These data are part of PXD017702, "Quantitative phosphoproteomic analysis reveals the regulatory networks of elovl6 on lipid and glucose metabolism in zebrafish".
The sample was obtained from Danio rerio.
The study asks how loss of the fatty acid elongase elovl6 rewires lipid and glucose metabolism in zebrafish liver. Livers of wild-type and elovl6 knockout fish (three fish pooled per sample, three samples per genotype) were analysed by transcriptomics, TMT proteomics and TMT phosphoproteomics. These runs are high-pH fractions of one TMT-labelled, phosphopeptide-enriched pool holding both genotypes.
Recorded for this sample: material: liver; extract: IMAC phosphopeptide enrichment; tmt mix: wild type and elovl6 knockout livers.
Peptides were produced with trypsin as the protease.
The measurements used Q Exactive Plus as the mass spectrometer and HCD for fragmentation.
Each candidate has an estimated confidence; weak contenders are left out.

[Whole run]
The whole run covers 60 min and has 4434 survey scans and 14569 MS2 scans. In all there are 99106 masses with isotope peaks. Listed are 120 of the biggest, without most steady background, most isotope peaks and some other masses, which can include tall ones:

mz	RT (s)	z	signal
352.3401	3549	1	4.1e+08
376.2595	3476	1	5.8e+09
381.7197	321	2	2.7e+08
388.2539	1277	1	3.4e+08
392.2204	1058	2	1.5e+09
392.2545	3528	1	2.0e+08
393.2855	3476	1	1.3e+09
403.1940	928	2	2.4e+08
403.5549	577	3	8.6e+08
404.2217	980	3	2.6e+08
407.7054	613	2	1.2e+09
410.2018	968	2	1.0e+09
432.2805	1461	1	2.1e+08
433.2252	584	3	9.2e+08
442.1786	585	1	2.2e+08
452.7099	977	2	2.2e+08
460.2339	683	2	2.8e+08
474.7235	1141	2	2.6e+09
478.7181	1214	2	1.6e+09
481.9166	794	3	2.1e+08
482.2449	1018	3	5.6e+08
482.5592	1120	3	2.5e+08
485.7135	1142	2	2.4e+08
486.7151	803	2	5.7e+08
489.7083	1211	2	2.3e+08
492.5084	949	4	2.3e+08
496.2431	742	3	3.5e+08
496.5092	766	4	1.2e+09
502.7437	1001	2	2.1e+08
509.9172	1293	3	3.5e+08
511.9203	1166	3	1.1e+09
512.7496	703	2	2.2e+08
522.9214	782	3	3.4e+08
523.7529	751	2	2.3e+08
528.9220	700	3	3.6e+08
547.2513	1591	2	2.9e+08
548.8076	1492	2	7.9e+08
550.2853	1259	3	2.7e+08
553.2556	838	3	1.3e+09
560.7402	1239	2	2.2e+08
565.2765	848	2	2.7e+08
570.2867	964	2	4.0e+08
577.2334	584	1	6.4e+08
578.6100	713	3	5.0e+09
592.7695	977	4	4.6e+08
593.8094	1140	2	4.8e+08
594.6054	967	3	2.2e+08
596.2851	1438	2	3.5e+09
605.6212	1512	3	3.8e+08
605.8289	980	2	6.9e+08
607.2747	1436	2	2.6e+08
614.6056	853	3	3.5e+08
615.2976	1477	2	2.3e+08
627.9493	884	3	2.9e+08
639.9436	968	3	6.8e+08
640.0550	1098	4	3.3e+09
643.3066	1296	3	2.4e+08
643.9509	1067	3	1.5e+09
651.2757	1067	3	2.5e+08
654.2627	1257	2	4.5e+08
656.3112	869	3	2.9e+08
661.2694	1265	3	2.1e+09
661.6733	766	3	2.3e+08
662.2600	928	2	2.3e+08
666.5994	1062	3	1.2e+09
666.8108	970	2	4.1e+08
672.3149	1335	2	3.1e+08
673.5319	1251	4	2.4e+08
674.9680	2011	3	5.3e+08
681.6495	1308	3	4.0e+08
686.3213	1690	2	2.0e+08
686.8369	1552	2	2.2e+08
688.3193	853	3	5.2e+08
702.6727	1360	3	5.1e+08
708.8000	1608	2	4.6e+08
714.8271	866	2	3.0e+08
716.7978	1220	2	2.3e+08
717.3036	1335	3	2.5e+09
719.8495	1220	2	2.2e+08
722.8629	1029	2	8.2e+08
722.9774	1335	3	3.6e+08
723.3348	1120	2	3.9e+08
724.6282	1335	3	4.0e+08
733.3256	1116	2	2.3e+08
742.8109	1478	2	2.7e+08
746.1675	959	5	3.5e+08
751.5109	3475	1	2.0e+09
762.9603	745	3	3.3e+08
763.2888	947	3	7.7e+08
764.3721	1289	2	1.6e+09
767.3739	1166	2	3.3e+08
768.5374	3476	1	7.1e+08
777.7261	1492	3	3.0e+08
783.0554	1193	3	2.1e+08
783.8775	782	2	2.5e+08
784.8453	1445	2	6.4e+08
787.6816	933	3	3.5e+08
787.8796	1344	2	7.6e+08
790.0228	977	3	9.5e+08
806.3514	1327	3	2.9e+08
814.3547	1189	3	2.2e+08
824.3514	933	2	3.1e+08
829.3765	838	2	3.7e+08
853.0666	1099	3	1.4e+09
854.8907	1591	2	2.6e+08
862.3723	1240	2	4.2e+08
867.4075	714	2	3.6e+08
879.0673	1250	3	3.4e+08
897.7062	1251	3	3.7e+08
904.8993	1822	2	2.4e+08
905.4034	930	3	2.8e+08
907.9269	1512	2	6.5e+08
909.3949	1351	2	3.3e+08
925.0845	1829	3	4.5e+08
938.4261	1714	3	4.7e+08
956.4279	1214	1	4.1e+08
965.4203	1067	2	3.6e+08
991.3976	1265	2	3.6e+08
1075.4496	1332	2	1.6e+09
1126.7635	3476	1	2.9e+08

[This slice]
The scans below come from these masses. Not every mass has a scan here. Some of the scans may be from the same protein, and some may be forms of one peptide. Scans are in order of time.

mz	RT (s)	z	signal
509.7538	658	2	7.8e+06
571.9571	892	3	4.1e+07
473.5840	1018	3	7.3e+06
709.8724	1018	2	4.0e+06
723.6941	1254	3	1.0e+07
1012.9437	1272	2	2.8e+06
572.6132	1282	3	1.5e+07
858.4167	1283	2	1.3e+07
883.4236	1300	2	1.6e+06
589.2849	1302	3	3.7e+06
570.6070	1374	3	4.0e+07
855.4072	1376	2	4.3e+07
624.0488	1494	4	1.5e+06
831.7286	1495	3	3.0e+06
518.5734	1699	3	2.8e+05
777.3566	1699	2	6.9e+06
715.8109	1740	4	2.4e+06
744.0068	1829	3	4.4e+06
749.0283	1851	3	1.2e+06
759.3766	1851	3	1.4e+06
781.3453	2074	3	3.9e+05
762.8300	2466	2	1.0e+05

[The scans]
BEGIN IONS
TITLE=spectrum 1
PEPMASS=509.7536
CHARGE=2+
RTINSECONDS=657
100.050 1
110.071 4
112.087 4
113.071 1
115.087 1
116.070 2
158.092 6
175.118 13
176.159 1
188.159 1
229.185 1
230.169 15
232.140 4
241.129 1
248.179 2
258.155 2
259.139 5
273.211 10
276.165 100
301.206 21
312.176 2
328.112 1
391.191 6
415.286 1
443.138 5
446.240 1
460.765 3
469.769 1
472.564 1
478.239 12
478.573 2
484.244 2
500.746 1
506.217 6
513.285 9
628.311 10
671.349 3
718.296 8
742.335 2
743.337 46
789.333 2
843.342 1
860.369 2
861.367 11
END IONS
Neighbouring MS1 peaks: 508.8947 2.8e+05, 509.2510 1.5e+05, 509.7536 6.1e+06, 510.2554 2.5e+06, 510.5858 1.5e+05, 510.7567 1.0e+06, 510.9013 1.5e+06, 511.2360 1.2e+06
Peptide: [TMT6plex]-APDDDTR
Confidence in the match: 0.98
Source protein: Pleckstrin homology domain-containing family A member 5 isoform X1 (plekha5, A0A8M2BBV2)
Interpreted peaks:
276.165,y(2)
743.337,b(5)
301.206,b(1)
230.169,whole tag
175.118,y(1)
628.311,b(4)
273.211,a(1)
513.285,b(3)
718.296,y(6)
158.092,y(1)-17
391.191,y(3)
506.217,y(4)
443.138,int(PDDD)
259.139,y(2)-17
112.087,imm R-17
258.155,y(2)-18
500.746,prec-18(2+)
328.112,int(PDD)

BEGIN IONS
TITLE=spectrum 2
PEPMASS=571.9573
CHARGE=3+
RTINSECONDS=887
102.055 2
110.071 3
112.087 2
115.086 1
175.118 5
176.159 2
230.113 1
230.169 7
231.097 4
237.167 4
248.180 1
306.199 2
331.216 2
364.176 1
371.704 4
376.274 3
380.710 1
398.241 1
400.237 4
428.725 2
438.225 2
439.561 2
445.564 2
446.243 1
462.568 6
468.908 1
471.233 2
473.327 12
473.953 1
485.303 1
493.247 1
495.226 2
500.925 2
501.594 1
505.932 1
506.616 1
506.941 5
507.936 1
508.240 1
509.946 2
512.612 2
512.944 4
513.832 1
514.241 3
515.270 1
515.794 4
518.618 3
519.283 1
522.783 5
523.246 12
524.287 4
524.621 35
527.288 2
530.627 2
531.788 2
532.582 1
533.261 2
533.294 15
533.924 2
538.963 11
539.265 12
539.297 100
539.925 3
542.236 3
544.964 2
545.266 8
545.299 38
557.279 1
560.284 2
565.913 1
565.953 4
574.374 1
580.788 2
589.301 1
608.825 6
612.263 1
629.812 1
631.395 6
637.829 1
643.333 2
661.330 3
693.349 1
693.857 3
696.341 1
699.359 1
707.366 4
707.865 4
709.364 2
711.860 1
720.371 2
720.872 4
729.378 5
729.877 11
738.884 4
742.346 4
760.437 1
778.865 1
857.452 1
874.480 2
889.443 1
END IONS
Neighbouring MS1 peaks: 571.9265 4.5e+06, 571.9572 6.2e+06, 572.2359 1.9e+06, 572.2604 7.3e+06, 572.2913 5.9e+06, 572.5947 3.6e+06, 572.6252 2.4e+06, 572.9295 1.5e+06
Peptide: no peptide assigned

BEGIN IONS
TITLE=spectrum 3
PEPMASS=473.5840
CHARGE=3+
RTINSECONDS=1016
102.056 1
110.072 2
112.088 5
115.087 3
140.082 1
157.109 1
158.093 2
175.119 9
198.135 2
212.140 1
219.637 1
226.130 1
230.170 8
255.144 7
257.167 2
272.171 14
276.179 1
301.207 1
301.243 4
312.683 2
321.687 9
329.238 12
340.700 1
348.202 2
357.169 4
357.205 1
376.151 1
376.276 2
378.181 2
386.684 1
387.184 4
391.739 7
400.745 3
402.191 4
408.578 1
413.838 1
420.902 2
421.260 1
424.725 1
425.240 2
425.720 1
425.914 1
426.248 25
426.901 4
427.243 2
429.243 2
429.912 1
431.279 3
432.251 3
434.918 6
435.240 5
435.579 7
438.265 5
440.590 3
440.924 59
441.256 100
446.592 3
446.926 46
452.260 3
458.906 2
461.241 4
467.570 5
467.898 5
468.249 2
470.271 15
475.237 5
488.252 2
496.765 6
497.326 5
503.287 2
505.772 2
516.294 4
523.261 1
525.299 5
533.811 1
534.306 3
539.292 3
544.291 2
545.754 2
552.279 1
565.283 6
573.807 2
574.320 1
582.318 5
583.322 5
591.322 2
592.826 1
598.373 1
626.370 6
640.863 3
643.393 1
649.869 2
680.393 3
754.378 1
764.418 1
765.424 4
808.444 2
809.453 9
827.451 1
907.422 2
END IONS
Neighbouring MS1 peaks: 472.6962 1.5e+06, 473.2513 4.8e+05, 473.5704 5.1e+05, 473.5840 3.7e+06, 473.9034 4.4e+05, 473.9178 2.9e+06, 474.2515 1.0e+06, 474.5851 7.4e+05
Peptide: [TMT6plex]-VPAERS[Phospho]PTPR
Confidence in the match: 0.99
Source protein: Fog1 (zfpm1, Q2QKK0)
Interpreted peaks:
440.924,prec-98(3+)
426.248,b(6)-98(2+)
470.271,y(4)
272.171,y(2)
329.238,b(1)
175.119,y(1)
230.170,whole tag
391.739,b(5)(2+)
255.144,y(2)-17
565.283,b(8)-18(2+)
496.765,y(9)-98(2+)
626.370,b(4)
475.237,b(6)(2+)
525.299,b(8)-98(2+)
497.326,b(3)
112.088,imm R-17
301.243,a(1)
452.260,y(4)-18
539.292,y(5)-98
158.093,y(1)-17
545.754,y(9)(2+)
348.202,y(6)-98(2+)
157.109,y(1)-18
598.373,a(4)
102.056,imm E

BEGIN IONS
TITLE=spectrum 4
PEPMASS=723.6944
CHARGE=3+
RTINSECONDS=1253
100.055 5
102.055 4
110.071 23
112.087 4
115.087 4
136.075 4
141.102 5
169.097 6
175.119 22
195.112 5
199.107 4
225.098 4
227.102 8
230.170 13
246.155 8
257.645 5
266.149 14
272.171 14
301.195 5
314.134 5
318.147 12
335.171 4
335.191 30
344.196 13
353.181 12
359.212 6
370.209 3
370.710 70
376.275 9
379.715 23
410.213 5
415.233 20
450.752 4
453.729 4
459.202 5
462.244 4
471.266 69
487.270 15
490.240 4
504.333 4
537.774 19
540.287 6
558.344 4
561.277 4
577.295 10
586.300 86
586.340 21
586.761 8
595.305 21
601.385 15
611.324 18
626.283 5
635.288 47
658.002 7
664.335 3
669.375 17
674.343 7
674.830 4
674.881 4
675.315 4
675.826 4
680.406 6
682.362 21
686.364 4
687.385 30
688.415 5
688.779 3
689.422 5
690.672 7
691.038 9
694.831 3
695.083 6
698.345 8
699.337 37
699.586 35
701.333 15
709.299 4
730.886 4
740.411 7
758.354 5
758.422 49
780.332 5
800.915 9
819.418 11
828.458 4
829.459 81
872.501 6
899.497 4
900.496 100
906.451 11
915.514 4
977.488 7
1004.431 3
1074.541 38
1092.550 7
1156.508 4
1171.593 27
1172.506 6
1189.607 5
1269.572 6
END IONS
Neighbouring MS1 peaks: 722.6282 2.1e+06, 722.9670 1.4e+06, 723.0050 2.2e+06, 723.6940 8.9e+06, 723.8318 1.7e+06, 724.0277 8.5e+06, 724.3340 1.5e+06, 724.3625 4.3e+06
Peptide: [TMT6plex]-EGAVTAAAPPASHAAS[Phospho]PQAR
Confidence in the match: 0.99
Source protein: Fog1 (zfpm1, Q2QKK0)
Interpreted peaks:
900.496,b(8)
586.300,y(12)-98(2+)
829.459,b(7)
471.266,y(4)
758.422,b(6)
635.288,y(12)(2+)
1074.541,y(11)-98
687.385,b(5)
1171.593,y(12)-98
110.071,imm H
175.119,y(1)
586.340,b(4)
682.362,y(7)-98
537.774,y(11)-98(2+)
611.324,y(6)-98
669.375,b(5)-18
487.270,b(3)
266.149,int(APP)
230.170,whole tag
353.181,int(PPAS)
906.451,y(9)-98
819.418,y(8)-98
800.915,b(16)-98(2+)
691.038,prec-98(3+)
246.155,y(2)
586.761,y(11)(2+)
977.488,y(10)-98
740.411,b(6)-18
872.501,a(8)
1269.572,y(12)
359.212,b(1)
540.287,y(5)-98
169.097,int(AP)
410.213,y(8)-98(2+)
626.283,y(12)-18(2+)
459.202,y(8)(2+)
195.112,int(PP)
780.332,y(7)
141.102,int(AP-28)
102.055,imm E
686.364,b(13)-18(2+)
730.886,b(14)(2+)
225.098,int(SH)
112.087,imm R-17
561.277,int(PPASHA)
709.299,y(6)
490.240,int(PPASH)
558.344,a(4)
453.729,y(9)-98(2+)
1004.431,y(9)

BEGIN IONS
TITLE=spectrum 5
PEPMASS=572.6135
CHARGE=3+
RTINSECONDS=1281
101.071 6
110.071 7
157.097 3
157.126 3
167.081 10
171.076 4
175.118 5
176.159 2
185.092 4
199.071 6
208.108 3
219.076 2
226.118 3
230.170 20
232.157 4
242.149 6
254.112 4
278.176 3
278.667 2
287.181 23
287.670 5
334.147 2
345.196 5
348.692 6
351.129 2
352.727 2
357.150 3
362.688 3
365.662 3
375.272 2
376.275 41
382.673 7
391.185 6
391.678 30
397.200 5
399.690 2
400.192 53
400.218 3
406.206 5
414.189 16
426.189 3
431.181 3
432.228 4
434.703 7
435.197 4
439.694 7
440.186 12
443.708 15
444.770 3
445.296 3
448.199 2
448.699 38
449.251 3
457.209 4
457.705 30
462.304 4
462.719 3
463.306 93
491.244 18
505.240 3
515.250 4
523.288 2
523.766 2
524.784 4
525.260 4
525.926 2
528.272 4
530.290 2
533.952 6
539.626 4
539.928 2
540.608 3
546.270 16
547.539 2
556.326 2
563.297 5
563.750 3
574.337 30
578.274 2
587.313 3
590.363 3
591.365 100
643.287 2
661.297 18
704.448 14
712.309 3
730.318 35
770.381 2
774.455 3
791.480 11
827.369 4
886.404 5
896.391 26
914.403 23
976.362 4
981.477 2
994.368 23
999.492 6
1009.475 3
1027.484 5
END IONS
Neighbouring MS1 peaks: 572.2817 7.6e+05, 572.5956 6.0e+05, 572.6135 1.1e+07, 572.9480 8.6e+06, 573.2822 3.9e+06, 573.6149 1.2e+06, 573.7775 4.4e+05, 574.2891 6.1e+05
Peptide: [TMT6plex]-DSNDS[Phospho]PSIQSK[TMT6plex]
Confidence in the match: 0.99
Source protein: THO complex subunit 1 (thoc1, Q7SYB2)
Interpreted peaks:
591.365,y(3)
463.306,y(2)
376.275,y(1)
730.318,b(5)-98
574.337,y(3)-17
914.403,b(7)-98
287.181,y(3)-18(2+)
994.368,b(7)-18
230.170,whole tag
661.297,b(4)
546.270,b(3)
704.448,y(4)
791.480,y(5)
167.081,int(PS-18)
101.071,imm Q
242.149,int(IQ)
287.670,y(3)-17(2+)
345.196,b(1)
1027.484,b(8)-98
827.369,b(6)-98
528.272,y(7)(2+)
432.228,b(2)
232.157,y(2)(2+)
185.092,int(PS)
157.097,int(PS-28)
445.296,y(2)-18
774.455,y(5)-17
444.770,y(6)(2+)
643.287,b(4)-18
352.727,y(4)(2+)

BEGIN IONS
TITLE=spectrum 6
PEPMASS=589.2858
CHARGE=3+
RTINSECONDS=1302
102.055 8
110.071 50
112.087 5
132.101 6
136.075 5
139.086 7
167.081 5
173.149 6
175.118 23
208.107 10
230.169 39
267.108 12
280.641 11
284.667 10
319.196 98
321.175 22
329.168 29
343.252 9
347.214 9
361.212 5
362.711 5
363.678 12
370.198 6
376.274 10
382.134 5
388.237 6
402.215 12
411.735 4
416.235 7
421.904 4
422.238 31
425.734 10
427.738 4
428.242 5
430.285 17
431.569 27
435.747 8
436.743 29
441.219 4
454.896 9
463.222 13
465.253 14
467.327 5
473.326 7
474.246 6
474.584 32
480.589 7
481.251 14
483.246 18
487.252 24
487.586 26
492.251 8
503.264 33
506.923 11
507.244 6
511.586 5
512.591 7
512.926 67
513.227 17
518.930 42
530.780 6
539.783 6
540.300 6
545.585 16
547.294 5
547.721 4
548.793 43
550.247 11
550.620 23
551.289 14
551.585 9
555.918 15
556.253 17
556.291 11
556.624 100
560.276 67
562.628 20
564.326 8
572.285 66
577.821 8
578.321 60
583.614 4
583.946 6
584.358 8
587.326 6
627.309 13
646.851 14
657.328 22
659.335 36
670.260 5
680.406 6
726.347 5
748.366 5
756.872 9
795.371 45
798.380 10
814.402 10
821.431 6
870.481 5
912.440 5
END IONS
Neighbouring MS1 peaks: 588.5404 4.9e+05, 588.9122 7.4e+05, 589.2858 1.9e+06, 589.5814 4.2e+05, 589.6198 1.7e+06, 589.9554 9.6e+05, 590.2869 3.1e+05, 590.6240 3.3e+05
Peptide: [TMT6plex]-TGDS[Phospho]PEK[TMT6plex]HEDL
Confidence in the match: 0.99
Source protein: Cysteine-rich with EGF-like domain protein 2 (creld2, Q7SXF6)
Interpreted peaks:
556.624,prec-98(3+)
572.285,b(4)-98
578.321,b(7)-98(2+)
110.071,imm H
548.793,y(7)(2+)
230.169,whole tag
503.264,b(3)
513.227,y(4)
646.851,b(8)-98(2+)
627.309,b(7)(2+)
798.380,b(6)-98
435.747,y(5)(2+)
102.055,imm E
584.358,int(PEK[TMT6plex])
132.101,y(1)
539.783,y(7)-18(2+)
388.237,b(2)
870.481,y(5)
670.260,b(4)
382.134,int(HED)

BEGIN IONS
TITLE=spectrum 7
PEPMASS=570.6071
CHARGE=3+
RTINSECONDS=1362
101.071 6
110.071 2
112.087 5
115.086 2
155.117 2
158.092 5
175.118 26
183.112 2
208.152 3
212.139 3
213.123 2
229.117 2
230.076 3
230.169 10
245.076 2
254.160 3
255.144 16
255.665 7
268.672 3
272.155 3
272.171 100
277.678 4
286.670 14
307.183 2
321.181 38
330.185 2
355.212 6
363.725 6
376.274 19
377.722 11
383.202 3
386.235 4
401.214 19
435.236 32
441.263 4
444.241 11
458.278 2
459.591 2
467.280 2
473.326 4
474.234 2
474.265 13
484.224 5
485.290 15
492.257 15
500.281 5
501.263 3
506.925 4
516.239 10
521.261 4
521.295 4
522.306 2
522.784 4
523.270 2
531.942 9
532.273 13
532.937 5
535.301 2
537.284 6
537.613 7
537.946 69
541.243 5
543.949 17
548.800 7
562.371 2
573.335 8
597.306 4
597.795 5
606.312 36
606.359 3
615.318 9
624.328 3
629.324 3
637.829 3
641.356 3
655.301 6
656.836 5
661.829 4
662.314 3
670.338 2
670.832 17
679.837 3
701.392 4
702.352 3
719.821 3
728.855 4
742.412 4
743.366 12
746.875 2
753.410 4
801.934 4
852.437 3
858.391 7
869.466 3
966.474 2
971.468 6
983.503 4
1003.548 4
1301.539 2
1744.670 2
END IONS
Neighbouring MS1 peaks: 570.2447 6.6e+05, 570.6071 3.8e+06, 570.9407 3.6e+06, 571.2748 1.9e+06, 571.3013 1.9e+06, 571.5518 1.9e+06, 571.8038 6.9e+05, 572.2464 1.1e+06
Peptide: [TMT6plex]-RGES[Phospho]LDNLDEPR
Confidence in the match: 0.99
Source protein: LIM domain only protein 7 isoform X1 (lmo7a, A0A8M9QJL3)
Interpreted peaks:
272.171,y(2)
537.946,prec-98(3+)
321.181,b(4)-98(2+)
606.312,b(9)-98(2+)
435.236,b(6)-98(2+)
175.118,y(1)
401.214,y(3)
670.832,b(10)-98(2+)
255.144,y(2)-17
492.257,b(7)-98(2+)
286.670,b(3)(2+)
743.366,y(6)
377.722,b(5)-98(2+)
516.239,y(4)
230.169,whole tag
548.800,b(8)-98(2+)
858.391,y(7)
655.301,b(9)(2+)
971.468,y(8)
112.087,imm R-17
541.243,b(7)(2+)
158.092,y(1)-17
484.224,b(6)(2+)
983.503,b(7)-98
383.202,y(3)-18
719.821,b(10)(2+)
629.324,y(5)
254.160,y(2)-18
869.466,b(6)-98
230.076,int(DN)
641.356,b(4)-98
245.076,int(DE)
229.117,int(LD)

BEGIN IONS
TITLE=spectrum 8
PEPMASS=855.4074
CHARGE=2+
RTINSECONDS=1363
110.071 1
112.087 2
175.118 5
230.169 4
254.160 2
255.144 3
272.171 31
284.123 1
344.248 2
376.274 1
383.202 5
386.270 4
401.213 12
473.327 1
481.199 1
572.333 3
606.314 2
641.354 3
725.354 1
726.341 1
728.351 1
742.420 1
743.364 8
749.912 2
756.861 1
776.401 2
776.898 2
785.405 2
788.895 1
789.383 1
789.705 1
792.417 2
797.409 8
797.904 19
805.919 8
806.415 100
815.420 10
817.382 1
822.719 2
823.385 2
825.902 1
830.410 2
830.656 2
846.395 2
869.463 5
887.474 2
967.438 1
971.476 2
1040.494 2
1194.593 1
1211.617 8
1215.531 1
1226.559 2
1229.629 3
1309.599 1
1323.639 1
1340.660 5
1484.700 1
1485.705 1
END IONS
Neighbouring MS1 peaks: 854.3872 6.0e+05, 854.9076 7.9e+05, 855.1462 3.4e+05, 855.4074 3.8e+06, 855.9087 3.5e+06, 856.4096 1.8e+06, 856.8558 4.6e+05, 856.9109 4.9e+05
Same neutral mass as scan 7, in a different charge state and at about the same time. Shared peaks include that scan's y(1), y(2), y(3), y(6) and y(8).
Peptide: [TMT6plex]-RGES[Phospho]LDNLDEPR
Confidence in the match: 0.99
Source protein: LIM domain only protein 7 isoform X1 (lmo7a, A0A8M9QJL3)
Interpreted peaks:
806.415,prec-98(2+)
272.171,y(2)
401.213,y(3)
743.364,y(6)
1211.617,b(9)-98
175.118,y(1)
383.202,y(3)-18
1340.660,b(10)-98
869.463,b(6)-98
386.270,b(1)
230.169,whole tag
641.354,b(4)-98
255.144,y(2)-17
572.333,b(3)
1226.559,y(11)-98
1040.494,y(9)-98
971.476,y(8)
112.087,imm R-17
606.314,b(9)-98(2+)
846.395,prec-18(2+)
254.160,y(2)-18
1309.599,b(9)
967.438,b(6)
725.354,y(6)-18
726.341,y(6)-17

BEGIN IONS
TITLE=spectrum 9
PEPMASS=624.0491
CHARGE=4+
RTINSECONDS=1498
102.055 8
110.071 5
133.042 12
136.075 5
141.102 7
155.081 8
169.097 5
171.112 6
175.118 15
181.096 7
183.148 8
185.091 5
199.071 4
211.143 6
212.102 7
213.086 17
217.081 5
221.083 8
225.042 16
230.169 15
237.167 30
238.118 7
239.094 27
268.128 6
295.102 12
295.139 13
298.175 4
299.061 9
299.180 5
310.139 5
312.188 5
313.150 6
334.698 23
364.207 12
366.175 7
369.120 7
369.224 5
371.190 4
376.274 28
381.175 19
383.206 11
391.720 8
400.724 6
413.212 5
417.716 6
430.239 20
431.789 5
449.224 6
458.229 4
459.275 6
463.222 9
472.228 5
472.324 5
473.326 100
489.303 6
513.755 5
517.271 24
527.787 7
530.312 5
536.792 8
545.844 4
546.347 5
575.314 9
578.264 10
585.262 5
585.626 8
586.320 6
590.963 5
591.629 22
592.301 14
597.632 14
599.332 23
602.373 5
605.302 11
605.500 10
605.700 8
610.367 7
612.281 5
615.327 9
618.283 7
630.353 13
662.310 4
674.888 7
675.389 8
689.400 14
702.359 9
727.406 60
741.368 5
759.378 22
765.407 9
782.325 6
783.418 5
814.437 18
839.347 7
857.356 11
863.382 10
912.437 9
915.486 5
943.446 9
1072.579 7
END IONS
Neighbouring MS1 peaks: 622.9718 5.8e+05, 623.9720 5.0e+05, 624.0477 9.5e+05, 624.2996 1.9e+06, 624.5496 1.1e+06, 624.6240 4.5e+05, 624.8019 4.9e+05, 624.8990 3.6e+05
Peptide: [TMT6plex]-AASAS[Phospho]PSC[Carbamidomethyl]PDPAPGGTASEPK[TMT6plex]
Confidence in the match: 0.98
Source protein: Fog1 (zfpm1, Q2QKK0)
Interpreted peaks:
473.326,y(2)
237.167,y(2)(2+)
376.274,y(1)
599.332,b(5)-98
381.175,int(PDPA)
230.169,whole tag
689.400,y(4)
133.042,imm C(cam)
863.382,b(7)-18
943.446,b(8)-98
536.792,y(9)(2+)
102.055,imm E
212.102,int(PGG)
527.787,y(9)-18(2+)
1072.579,y(9)
459.275,b(3)
313.150,int(PGGT)
783.418,b(7)-98
530.312,b(4)
310.139,int(PDP)
602.373,y(3)

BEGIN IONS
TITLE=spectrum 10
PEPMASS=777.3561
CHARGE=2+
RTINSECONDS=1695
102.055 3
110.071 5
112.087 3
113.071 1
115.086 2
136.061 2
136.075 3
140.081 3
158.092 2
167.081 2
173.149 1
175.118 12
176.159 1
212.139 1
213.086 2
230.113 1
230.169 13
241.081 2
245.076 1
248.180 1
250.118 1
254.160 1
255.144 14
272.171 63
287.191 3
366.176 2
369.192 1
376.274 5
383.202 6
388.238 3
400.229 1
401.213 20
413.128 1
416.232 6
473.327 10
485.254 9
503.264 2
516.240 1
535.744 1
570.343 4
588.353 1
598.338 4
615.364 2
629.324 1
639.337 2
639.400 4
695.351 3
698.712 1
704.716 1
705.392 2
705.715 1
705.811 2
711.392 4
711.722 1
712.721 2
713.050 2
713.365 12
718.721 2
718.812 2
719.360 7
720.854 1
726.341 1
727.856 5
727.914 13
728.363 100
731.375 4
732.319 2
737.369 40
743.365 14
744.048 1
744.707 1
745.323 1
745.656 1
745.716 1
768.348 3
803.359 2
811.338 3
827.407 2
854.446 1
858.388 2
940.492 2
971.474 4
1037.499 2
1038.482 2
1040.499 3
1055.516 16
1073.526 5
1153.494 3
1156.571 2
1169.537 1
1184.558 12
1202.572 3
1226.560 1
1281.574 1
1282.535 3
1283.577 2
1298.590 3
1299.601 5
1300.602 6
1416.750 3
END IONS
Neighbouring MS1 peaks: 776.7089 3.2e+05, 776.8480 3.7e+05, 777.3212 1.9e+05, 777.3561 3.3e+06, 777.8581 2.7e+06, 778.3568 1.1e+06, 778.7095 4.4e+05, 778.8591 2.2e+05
Compared with scan 7, this peptide measures about 156.10 Da lighter. The peaks in common include that scan's y(1), y(2), y(3), y(4), y(5), y(6), y(7) and y(8).
Peptide: [TMT6plex]-GES[Phospho]LDNLDEPR
Confidence in the match: 0.99
Source protein: LIM domain only protein 7 isoform X1 (lmo7a, A0A8M9QJL3)
Interpreted peaks:
728.363,prec-98(2+)
272.171,y(2)
401.213,y(3)
1055.516,b(8)-98
255.144,y(2)-17
743.365,y(6)
230.169,whole tag
713.365,b(5)-98
175.118,y(1)
1184.558,b(9)-98
485.254,b(3)-98
416.232,b(2)
383.202,y(3)-18
971.474,y(8)
598.338,b(4)-98
287.191,b(1)
388.238,a(2)
1153.494,b(8)
112.087,imm R-17
1282.535,b(9)
1040.499,y(9)-98
811.338,b(5)
102.055,imm E
768.348,prec-18(2+)
827.407,b(6)-98
158.092,y(1)-17
858.388,y(7)
940.492,b(7)-98
516.240,y(4)
726.341,y(6)-17
629.324,y(5)
245.076,int(DE)
1169.537,y(10)-98
254.160,y(2)-18

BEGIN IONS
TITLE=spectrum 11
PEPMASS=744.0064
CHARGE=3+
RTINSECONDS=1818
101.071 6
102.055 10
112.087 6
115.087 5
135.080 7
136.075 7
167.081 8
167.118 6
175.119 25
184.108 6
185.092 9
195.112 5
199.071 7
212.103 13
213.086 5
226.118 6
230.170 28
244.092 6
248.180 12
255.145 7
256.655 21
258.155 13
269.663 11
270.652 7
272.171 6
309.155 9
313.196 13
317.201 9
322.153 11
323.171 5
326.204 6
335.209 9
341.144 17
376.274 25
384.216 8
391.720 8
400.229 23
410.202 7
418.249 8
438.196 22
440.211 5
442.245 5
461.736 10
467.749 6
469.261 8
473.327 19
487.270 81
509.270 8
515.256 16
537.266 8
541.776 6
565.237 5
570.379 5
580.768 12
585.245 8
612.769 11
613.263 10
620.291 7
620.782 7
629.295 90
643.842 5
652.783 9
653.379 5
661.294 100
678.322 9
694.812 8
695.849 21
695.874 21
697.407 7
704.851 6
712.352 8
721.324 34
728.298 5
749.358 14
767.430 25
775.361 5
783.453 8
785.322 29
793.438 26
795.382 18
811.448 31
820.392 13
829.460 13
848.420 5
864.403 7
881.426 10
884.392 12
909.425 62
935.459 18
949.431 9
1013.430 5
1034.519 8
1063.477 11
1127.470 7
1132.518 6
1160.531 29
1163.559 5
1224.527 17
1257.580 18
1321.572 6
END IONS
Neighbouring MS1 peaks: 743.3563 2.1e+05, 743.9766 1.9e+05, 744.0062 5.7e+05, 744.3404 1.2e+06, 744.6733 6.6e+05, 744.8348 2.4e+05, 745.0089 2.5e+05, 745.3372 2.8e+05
Peptide: [TMT6plex]-STS[Phospho]PLNPPNEVGYNEM[Oxidation]R
Confidence in the match: 0.98
Source protein: LIM domain only protein 7 isoform X1 (lmo7a, A0A8M9QJL3)
Interpreted peaks:
661.294,y(11)(2+)
629.295,y(11)-64(2+)
487.270,b(3)-98
909.425,b(6)
721.324,y(6)-64
811.448,b(6)-98
1160.531,y(10)-64
785.322,y(6)
230.170,whole tag
175.119,y(1)
438.196,int(PPNE)
795.382,b(5)
1257.580,y(11)-64
341.144,int(PNE)
1224.527,y(10)
820.392,y(7)-64
258.155,y(2)-64
884.392,y(7)
580.768,y(10)-64(2+)
612.769,y(10)(2+)
322.153,y(2)
1063.477,y(9)-64
881.426,a(6)
102.055,imm E
317.201,b(1)
949.431,y(8)-64
652.783,y(11)-17(2+)
309.155,int(NPP)
537.266,int(PPNEV)
418.249,b(2)
585.245,b(3)
136.075,imm Y
697.407,b(5)-98
1127.470,y(9)
1321.572,y(11)
112.087,imm R-17
728.298,y(5)
440.211,int(PNEV)
1013.430,y(8)
565.237,y(4)

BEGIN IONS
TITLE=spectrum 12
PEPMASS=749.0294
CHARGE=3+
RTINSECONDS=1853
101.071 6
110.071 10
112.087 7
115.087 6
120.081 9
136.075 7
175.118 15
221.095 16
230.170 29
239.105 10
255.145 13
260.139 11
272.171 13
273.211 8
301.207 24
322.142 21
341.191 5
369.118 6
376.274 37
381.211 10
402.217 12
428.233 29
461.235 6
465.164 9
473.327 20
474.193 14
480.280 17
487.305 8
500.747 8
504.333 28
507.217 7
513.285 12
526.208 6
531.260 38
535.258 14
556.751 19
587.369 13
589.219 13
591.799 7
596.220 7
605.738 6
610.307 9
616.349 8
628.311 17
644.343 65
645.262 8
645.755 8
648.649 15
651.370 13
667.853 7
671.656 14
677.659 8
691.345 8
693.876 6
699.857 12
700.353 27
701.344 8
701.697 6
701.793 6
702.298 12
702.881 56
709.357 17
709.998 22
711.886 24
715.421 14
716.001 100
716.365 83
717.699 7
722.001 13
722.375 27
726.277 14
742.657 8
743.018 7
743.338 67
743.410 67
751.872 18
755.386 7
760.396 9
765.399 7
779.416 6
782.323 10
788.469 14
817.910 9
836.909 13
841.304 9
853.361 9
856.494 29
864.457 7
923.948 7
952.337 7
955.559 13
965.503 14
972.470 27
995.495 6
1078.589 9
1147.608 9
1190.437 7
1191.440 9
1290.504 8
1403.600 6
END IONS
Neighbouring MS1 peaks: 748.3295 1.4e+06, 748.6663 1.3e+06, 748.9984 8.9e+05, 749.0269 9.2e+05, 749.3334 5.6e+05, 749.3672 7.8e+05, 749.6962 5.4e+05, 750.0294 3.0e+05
Compared with scan 1, the neutral mass is about 1226.57 Da heavier. Recurring here: that scan's b(1), b(3), b(4), b(5) and y(1).
Peptide: [TMT6plex]-APDDDTRS[Phospho]ITSYQTLPR
Confidence in the match: 0.99
Source protein: Pleckstrin homology domain-containing family A member 5 isoform X1 (plekha5, A0A8M2BBV2)
Interpreted peaks:
716.365,prec-98(3+)
743.338,b(5)
702.881,y(12)-98(2+)
230.170,whole tag
301.207,b(1)
751.872,y(12)(2+)
628.311,b(4)
175.118,y(1)
535.258,b(8)-98(2+)
965.503,y(8)
255.145,y(2)-17
272.171,y(2)
513.285,b(3)
817.910,y(14)-98(2+)
1147.608,y(10)-98
1078.589,y(9)
610.307,b(4)-18
760.396,y(6)-17
500.747,b(7)(2+)
273.211,a(1)
701.344,y(11)(2+)
923.948,y(16)-98(2+)
864.457,y(7)
743.018,prec-18(3+)
136.075,imm Y
112.087,imm R-17
591.799,b(9)-98(2+)
101.071,imm Q

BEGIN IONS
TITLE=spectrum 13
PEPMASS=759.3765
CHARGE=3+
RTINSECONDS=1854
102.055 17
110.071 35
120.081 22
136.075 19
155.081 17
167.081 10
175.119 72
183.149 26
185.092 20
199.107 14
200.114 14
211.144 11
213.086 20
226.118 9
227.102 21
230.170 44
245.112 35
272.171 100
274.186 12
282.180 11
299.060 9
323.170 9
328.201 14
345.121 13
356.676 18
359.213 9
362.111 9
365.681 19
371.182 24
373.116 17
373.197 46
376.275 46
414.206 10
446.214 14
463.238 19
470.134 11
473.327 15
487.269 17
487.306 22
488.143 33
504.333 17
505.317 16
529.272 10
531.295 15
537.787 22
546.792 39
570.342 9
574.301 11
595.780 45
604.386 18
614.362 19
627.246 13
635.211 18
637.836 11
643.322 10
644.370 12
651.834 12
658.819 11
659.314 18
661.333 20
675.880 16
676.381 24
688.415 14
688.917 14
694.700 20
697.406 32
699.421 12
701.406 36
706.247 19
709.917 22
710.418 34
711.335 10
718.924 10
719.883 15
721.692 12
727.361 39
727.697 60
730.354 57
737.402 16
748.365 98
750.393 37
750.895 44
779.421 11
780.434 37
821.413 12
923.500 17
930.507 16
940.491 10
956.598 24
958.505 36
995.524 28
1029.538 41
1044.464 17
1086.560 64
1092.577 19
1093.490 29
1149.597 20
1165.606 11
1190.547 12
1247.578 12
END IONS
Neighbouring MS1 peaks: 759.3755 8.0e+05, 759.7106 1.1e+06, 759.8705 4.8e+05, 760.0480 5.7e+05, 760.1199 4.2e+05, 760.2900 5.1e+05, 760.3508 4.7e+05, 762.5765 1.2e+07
Peptide: [TMT6plex]-EQSSSPIAGPPQQLTSS[Phospho]PR
Confidence in the match: 0.80
Not ruled out: [TMT6plex]-EQSSSPIAGPPQQLTS[Phospho]SPR 0.10; [TMT6plex]-EQSSSPIAGPPQQLT[Phospho]SSPR 0.10
Source protein: Bromodomain adjacent to zinc finger domain protein 2A (baz2a, A0A8M1P2D8)
Interpreted peaks for the first candidate:
272.171,y(2)
748.365,b(5)
175.119,y(1)
1086.560,b(9)
730.354,b(5)-18
595.780,y(10)(2+)
230.170,whole tag
1029.538,b(8)
546.792,y(10)-98(2+)
958.505,b(7)
1093.490,y(9)
995.524,y(9)-98
661.333,b(4)
1149.597,y(11)-98
1092.577,y(10)-98
487.269,b(2)
102.055,imm E
930.507,a(7)
627.246,y(5)
1247.578,y(11)
1190.547,y(10)
282.180,int(PIA)
574.301,b(3)
1165.606,b(10)-18
529.272,y(5)-98
940.491,b(7)-18
643.322,b(4)-18
359.213,b(1)
323.170,int(PPQ)
226.118,int(AGP)

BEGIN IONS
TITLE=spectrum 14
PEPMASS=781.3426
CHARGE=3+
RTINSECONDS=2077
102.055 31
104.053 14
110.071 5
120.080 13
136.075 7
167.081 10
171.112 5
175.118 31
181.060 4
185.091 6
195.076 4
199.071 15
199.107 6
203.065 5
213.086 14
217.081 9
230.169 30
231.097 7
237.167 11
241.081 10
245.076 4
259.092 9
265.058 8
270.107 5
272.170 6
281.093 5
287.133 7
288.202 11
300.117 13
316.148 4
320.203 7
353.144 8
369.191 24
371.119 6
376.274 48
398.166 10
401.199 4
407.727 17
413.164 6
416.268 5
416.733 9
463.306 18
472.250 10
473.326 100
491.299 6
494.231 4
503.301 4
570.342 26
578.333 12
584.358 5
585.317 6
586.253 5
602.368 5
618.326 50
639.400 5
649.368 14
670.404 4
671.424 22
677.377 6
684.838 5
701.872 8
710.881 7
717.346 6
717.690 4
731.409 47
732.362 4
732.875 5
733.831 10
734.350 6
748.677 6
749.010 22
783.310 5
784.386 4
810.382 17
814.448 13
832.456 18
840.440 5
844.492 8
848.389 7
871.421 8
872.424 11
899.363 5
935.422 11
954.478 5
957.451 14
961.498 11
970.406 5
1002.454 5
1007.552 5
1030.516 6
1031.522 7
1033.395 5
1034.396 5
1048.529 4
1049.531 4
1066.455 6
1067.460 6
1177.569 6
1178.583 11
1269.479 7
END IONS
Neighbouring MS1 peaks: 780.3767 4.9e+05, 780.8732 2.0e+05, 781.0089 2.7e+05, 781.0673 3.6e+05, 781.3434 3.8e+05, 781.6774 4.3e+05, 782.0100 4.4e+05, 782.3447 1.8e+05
Peptide: [TMT6plex]-SVSDITESEMSNS[Phospho]TM[Oxidation]ELR picked at isotope +1
Confidence in the match: 0.65
Not ruled out: [TMT6plex]-SVSDITESEMSNST[Phospho]M[Oxidation]ELR picked at isotope +1 0.30
Source protein: LIM domain only protein 7 isoform X1 (lmo7a, A0A8M9QJL3)
Interpreted peaks for the first candidate:
618.326,b(4)
731.409,b(5)
102.055,imm E
175.118,y(1)
230.169,whole tag
832.456,b(6)
104.053,imm M
814.448,b(6)-18
935.422,y(8)-98
288.202,y(2)
961.498,b(7)
848.389,y(7)-98
1031.522,b(8)-18 iso1
1030.516,b(8)-18
1177.569,b(9)
734.350,y(6)-98
1067.460,y(9)-98 iso1
1066.455,y(9)-98
1034.396,y(8) iso1
1033.395,y(8)
416.268,b(2)
316.148,int(SDI)
503.301,b(3)
1049.531,b(8) iso1
1048.529,b(8)

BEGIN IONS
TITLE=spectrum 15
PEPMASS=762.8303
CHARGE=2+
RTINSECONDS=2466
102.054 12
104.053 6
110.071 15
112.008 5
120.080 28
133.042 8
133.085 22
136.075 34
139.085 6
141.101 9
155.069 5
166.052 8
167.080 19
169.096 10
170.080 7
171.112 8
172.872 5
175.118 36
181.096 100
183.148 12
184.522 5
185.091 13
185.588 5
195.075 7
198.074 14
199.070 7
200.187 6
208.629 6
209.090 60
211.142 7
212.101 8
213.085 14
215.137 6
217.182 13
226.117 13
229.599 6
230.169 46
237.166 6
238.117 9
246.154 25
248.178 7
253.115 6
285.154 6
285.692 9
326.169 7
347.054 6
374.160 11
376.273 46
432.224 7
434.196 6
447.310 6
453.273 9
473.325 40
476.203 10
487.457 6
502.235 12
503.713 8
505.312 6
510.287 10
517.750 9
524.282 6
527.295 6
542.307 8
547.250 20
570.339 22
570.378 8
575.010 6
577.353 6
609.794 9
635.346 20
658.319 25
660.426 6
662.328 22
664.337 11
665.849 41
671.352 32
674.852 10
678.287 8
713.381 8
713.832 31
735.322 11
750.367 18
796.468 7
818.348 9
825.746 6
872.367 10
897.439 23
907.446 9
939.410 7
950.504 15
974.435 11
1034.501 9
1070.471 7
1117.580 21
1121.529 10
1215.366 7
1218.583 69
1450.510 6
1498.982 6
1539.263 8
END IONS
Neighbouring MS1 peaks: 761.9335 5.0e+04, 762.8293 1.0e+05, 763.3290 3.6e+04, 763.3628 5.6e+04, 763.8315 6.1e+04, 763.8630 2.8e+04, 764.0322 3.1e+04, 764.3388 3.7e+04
Peptide: [Acetyl]-S[Phospho]PPSHFDFIEAR
Confidence in the match: 0.99
Source protein: THO complex subunit 1 (thoc1, Q7SYB2)
Interpreted peaks:
1218.583,y(10)
209.090,b(2)-98
175.118,y(1)
713.832,prec-98(2+)
120.080,imm F
658.319,y(11)(2+)
246.154,y(2)
897.439,y(7)
635.346,y(5)
750.367,y(6)
110.071,imm H
102.054,imm E
1121.529,y(9)
1034.501,y(8)
517.750,y(8)(2+)
609.794,y(10)(2+)

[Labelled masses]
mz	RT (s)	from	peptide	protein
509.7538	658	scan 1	[TMT6plex]-APDDDTR	plekha5
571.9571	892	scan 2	unlabelled	-
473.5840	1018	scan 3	[TMT6plex]-VPAERS[Phospho]PTPR	zfpm1
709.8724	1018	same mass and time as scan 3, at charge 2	[TMT6plex]-VPAERS[Phospho]PTPR	zfpm1
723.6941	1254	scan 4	[TMT6plex]-EGAVTAAAPPASHAAS[Phospho]PQAR	zfpm1
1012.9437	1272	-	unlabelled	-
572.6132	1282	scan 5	[TMT6plex]-DSNDS[Phospho]PSIQSK[TMT6plex]	thoc1
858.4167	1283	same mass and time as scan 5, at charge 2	[TMT6plex]-DSNDS[Phospho]PSIQSK[TMT6plex]	thoc1
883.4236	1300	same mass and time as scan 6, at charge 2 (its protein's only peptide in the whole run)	[TMT6plex]-TGDS[Phospho]PEK[TMT6plex]HEDL	creld2 (rests on one peptide)
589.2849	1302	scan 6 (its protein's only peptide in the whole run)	[TMT6plex]-TGDS[Phospho]PEK[TMT6plex]HEDL	creld2 (rests on one peptide)
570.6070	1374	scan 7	[TMT6plex]-RGES[Phospho]LDNLDEPR	lmo7a
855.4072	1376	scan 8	[TMT6plex]-RGES[Phospho]LDNLDEPR	lmo7a
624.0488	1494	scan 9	[TMT6plex]-AASAS[Phospho]PSC[Carbamidomethyl]PDPAPGGTASEPK[TMT6plex]	zfpm1
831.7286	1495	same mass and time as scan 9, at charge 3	[TMT6plex]-AASAS[Phospho]PSC[Carbamidomethyl]PDPAPGGTASEPK[TMT6plex]	zfpm1
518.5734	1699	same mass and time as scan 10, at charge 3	[TMT6plex]-GES[Phospho]LDNLDEPR	lmo7a
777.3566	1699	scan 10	[TMT6plex]-GES[Phospho]LDNLDEPR	lmo7a
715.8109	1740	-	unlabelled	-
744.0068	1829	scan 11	[TMT6plex]-STS[Phospho]PLNPPNEVGYNEM[Oxidation]R	lmo7a
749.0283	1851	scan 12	[TMT6plex]-APDDDTRS[Phospho]ITSYQTLPR	plekha5
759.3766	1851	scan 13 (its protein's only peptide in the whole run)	[TMT6plex]-EQSSSPIAGPPQQLTSS[Phospho]PR (site uncertain)	baz2a (rests on one peptide)
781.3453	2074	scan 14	[TMT6plex]-SVSDITESEMSNS[Phospho]TM[Oxidation]ELR picked at isotope +1 (site uncertain)	lmo7a
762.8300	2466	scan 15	[Acetyl]-S[Phospho]PPSHFDFIEAR	thoc1

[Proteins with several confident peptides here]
- Scans 1 and 12: 2 peptides of Pleckstrin homology domain-containing family A member 5 isoform X1 (plekha5, A0A8M2BBV2). These scans cover residues 545-561 of its 1385 residues.
- Scans 3, 4 and 9: 3 peptides of Fog1 (zfpm1, Q2QKK0). These scans cover residues 448-457, 673-692 and 697-717 of its 1191 residues.
- Scans 5 and 15: 2 peptides of THO complex subunit 1 (thoc1, Q7SYB2). These scans cover residues 2-13 and 560-570 of its 655 residues.
- Scans 7, 8, 10, 11 and 14: 4 peptides of LIM domain only protein 7 isoform X1 (lmo7a, A0A8M9QJL3). These scans cover residues 798-815, 1157-1173 and 1734-1745 of its 1893 residues.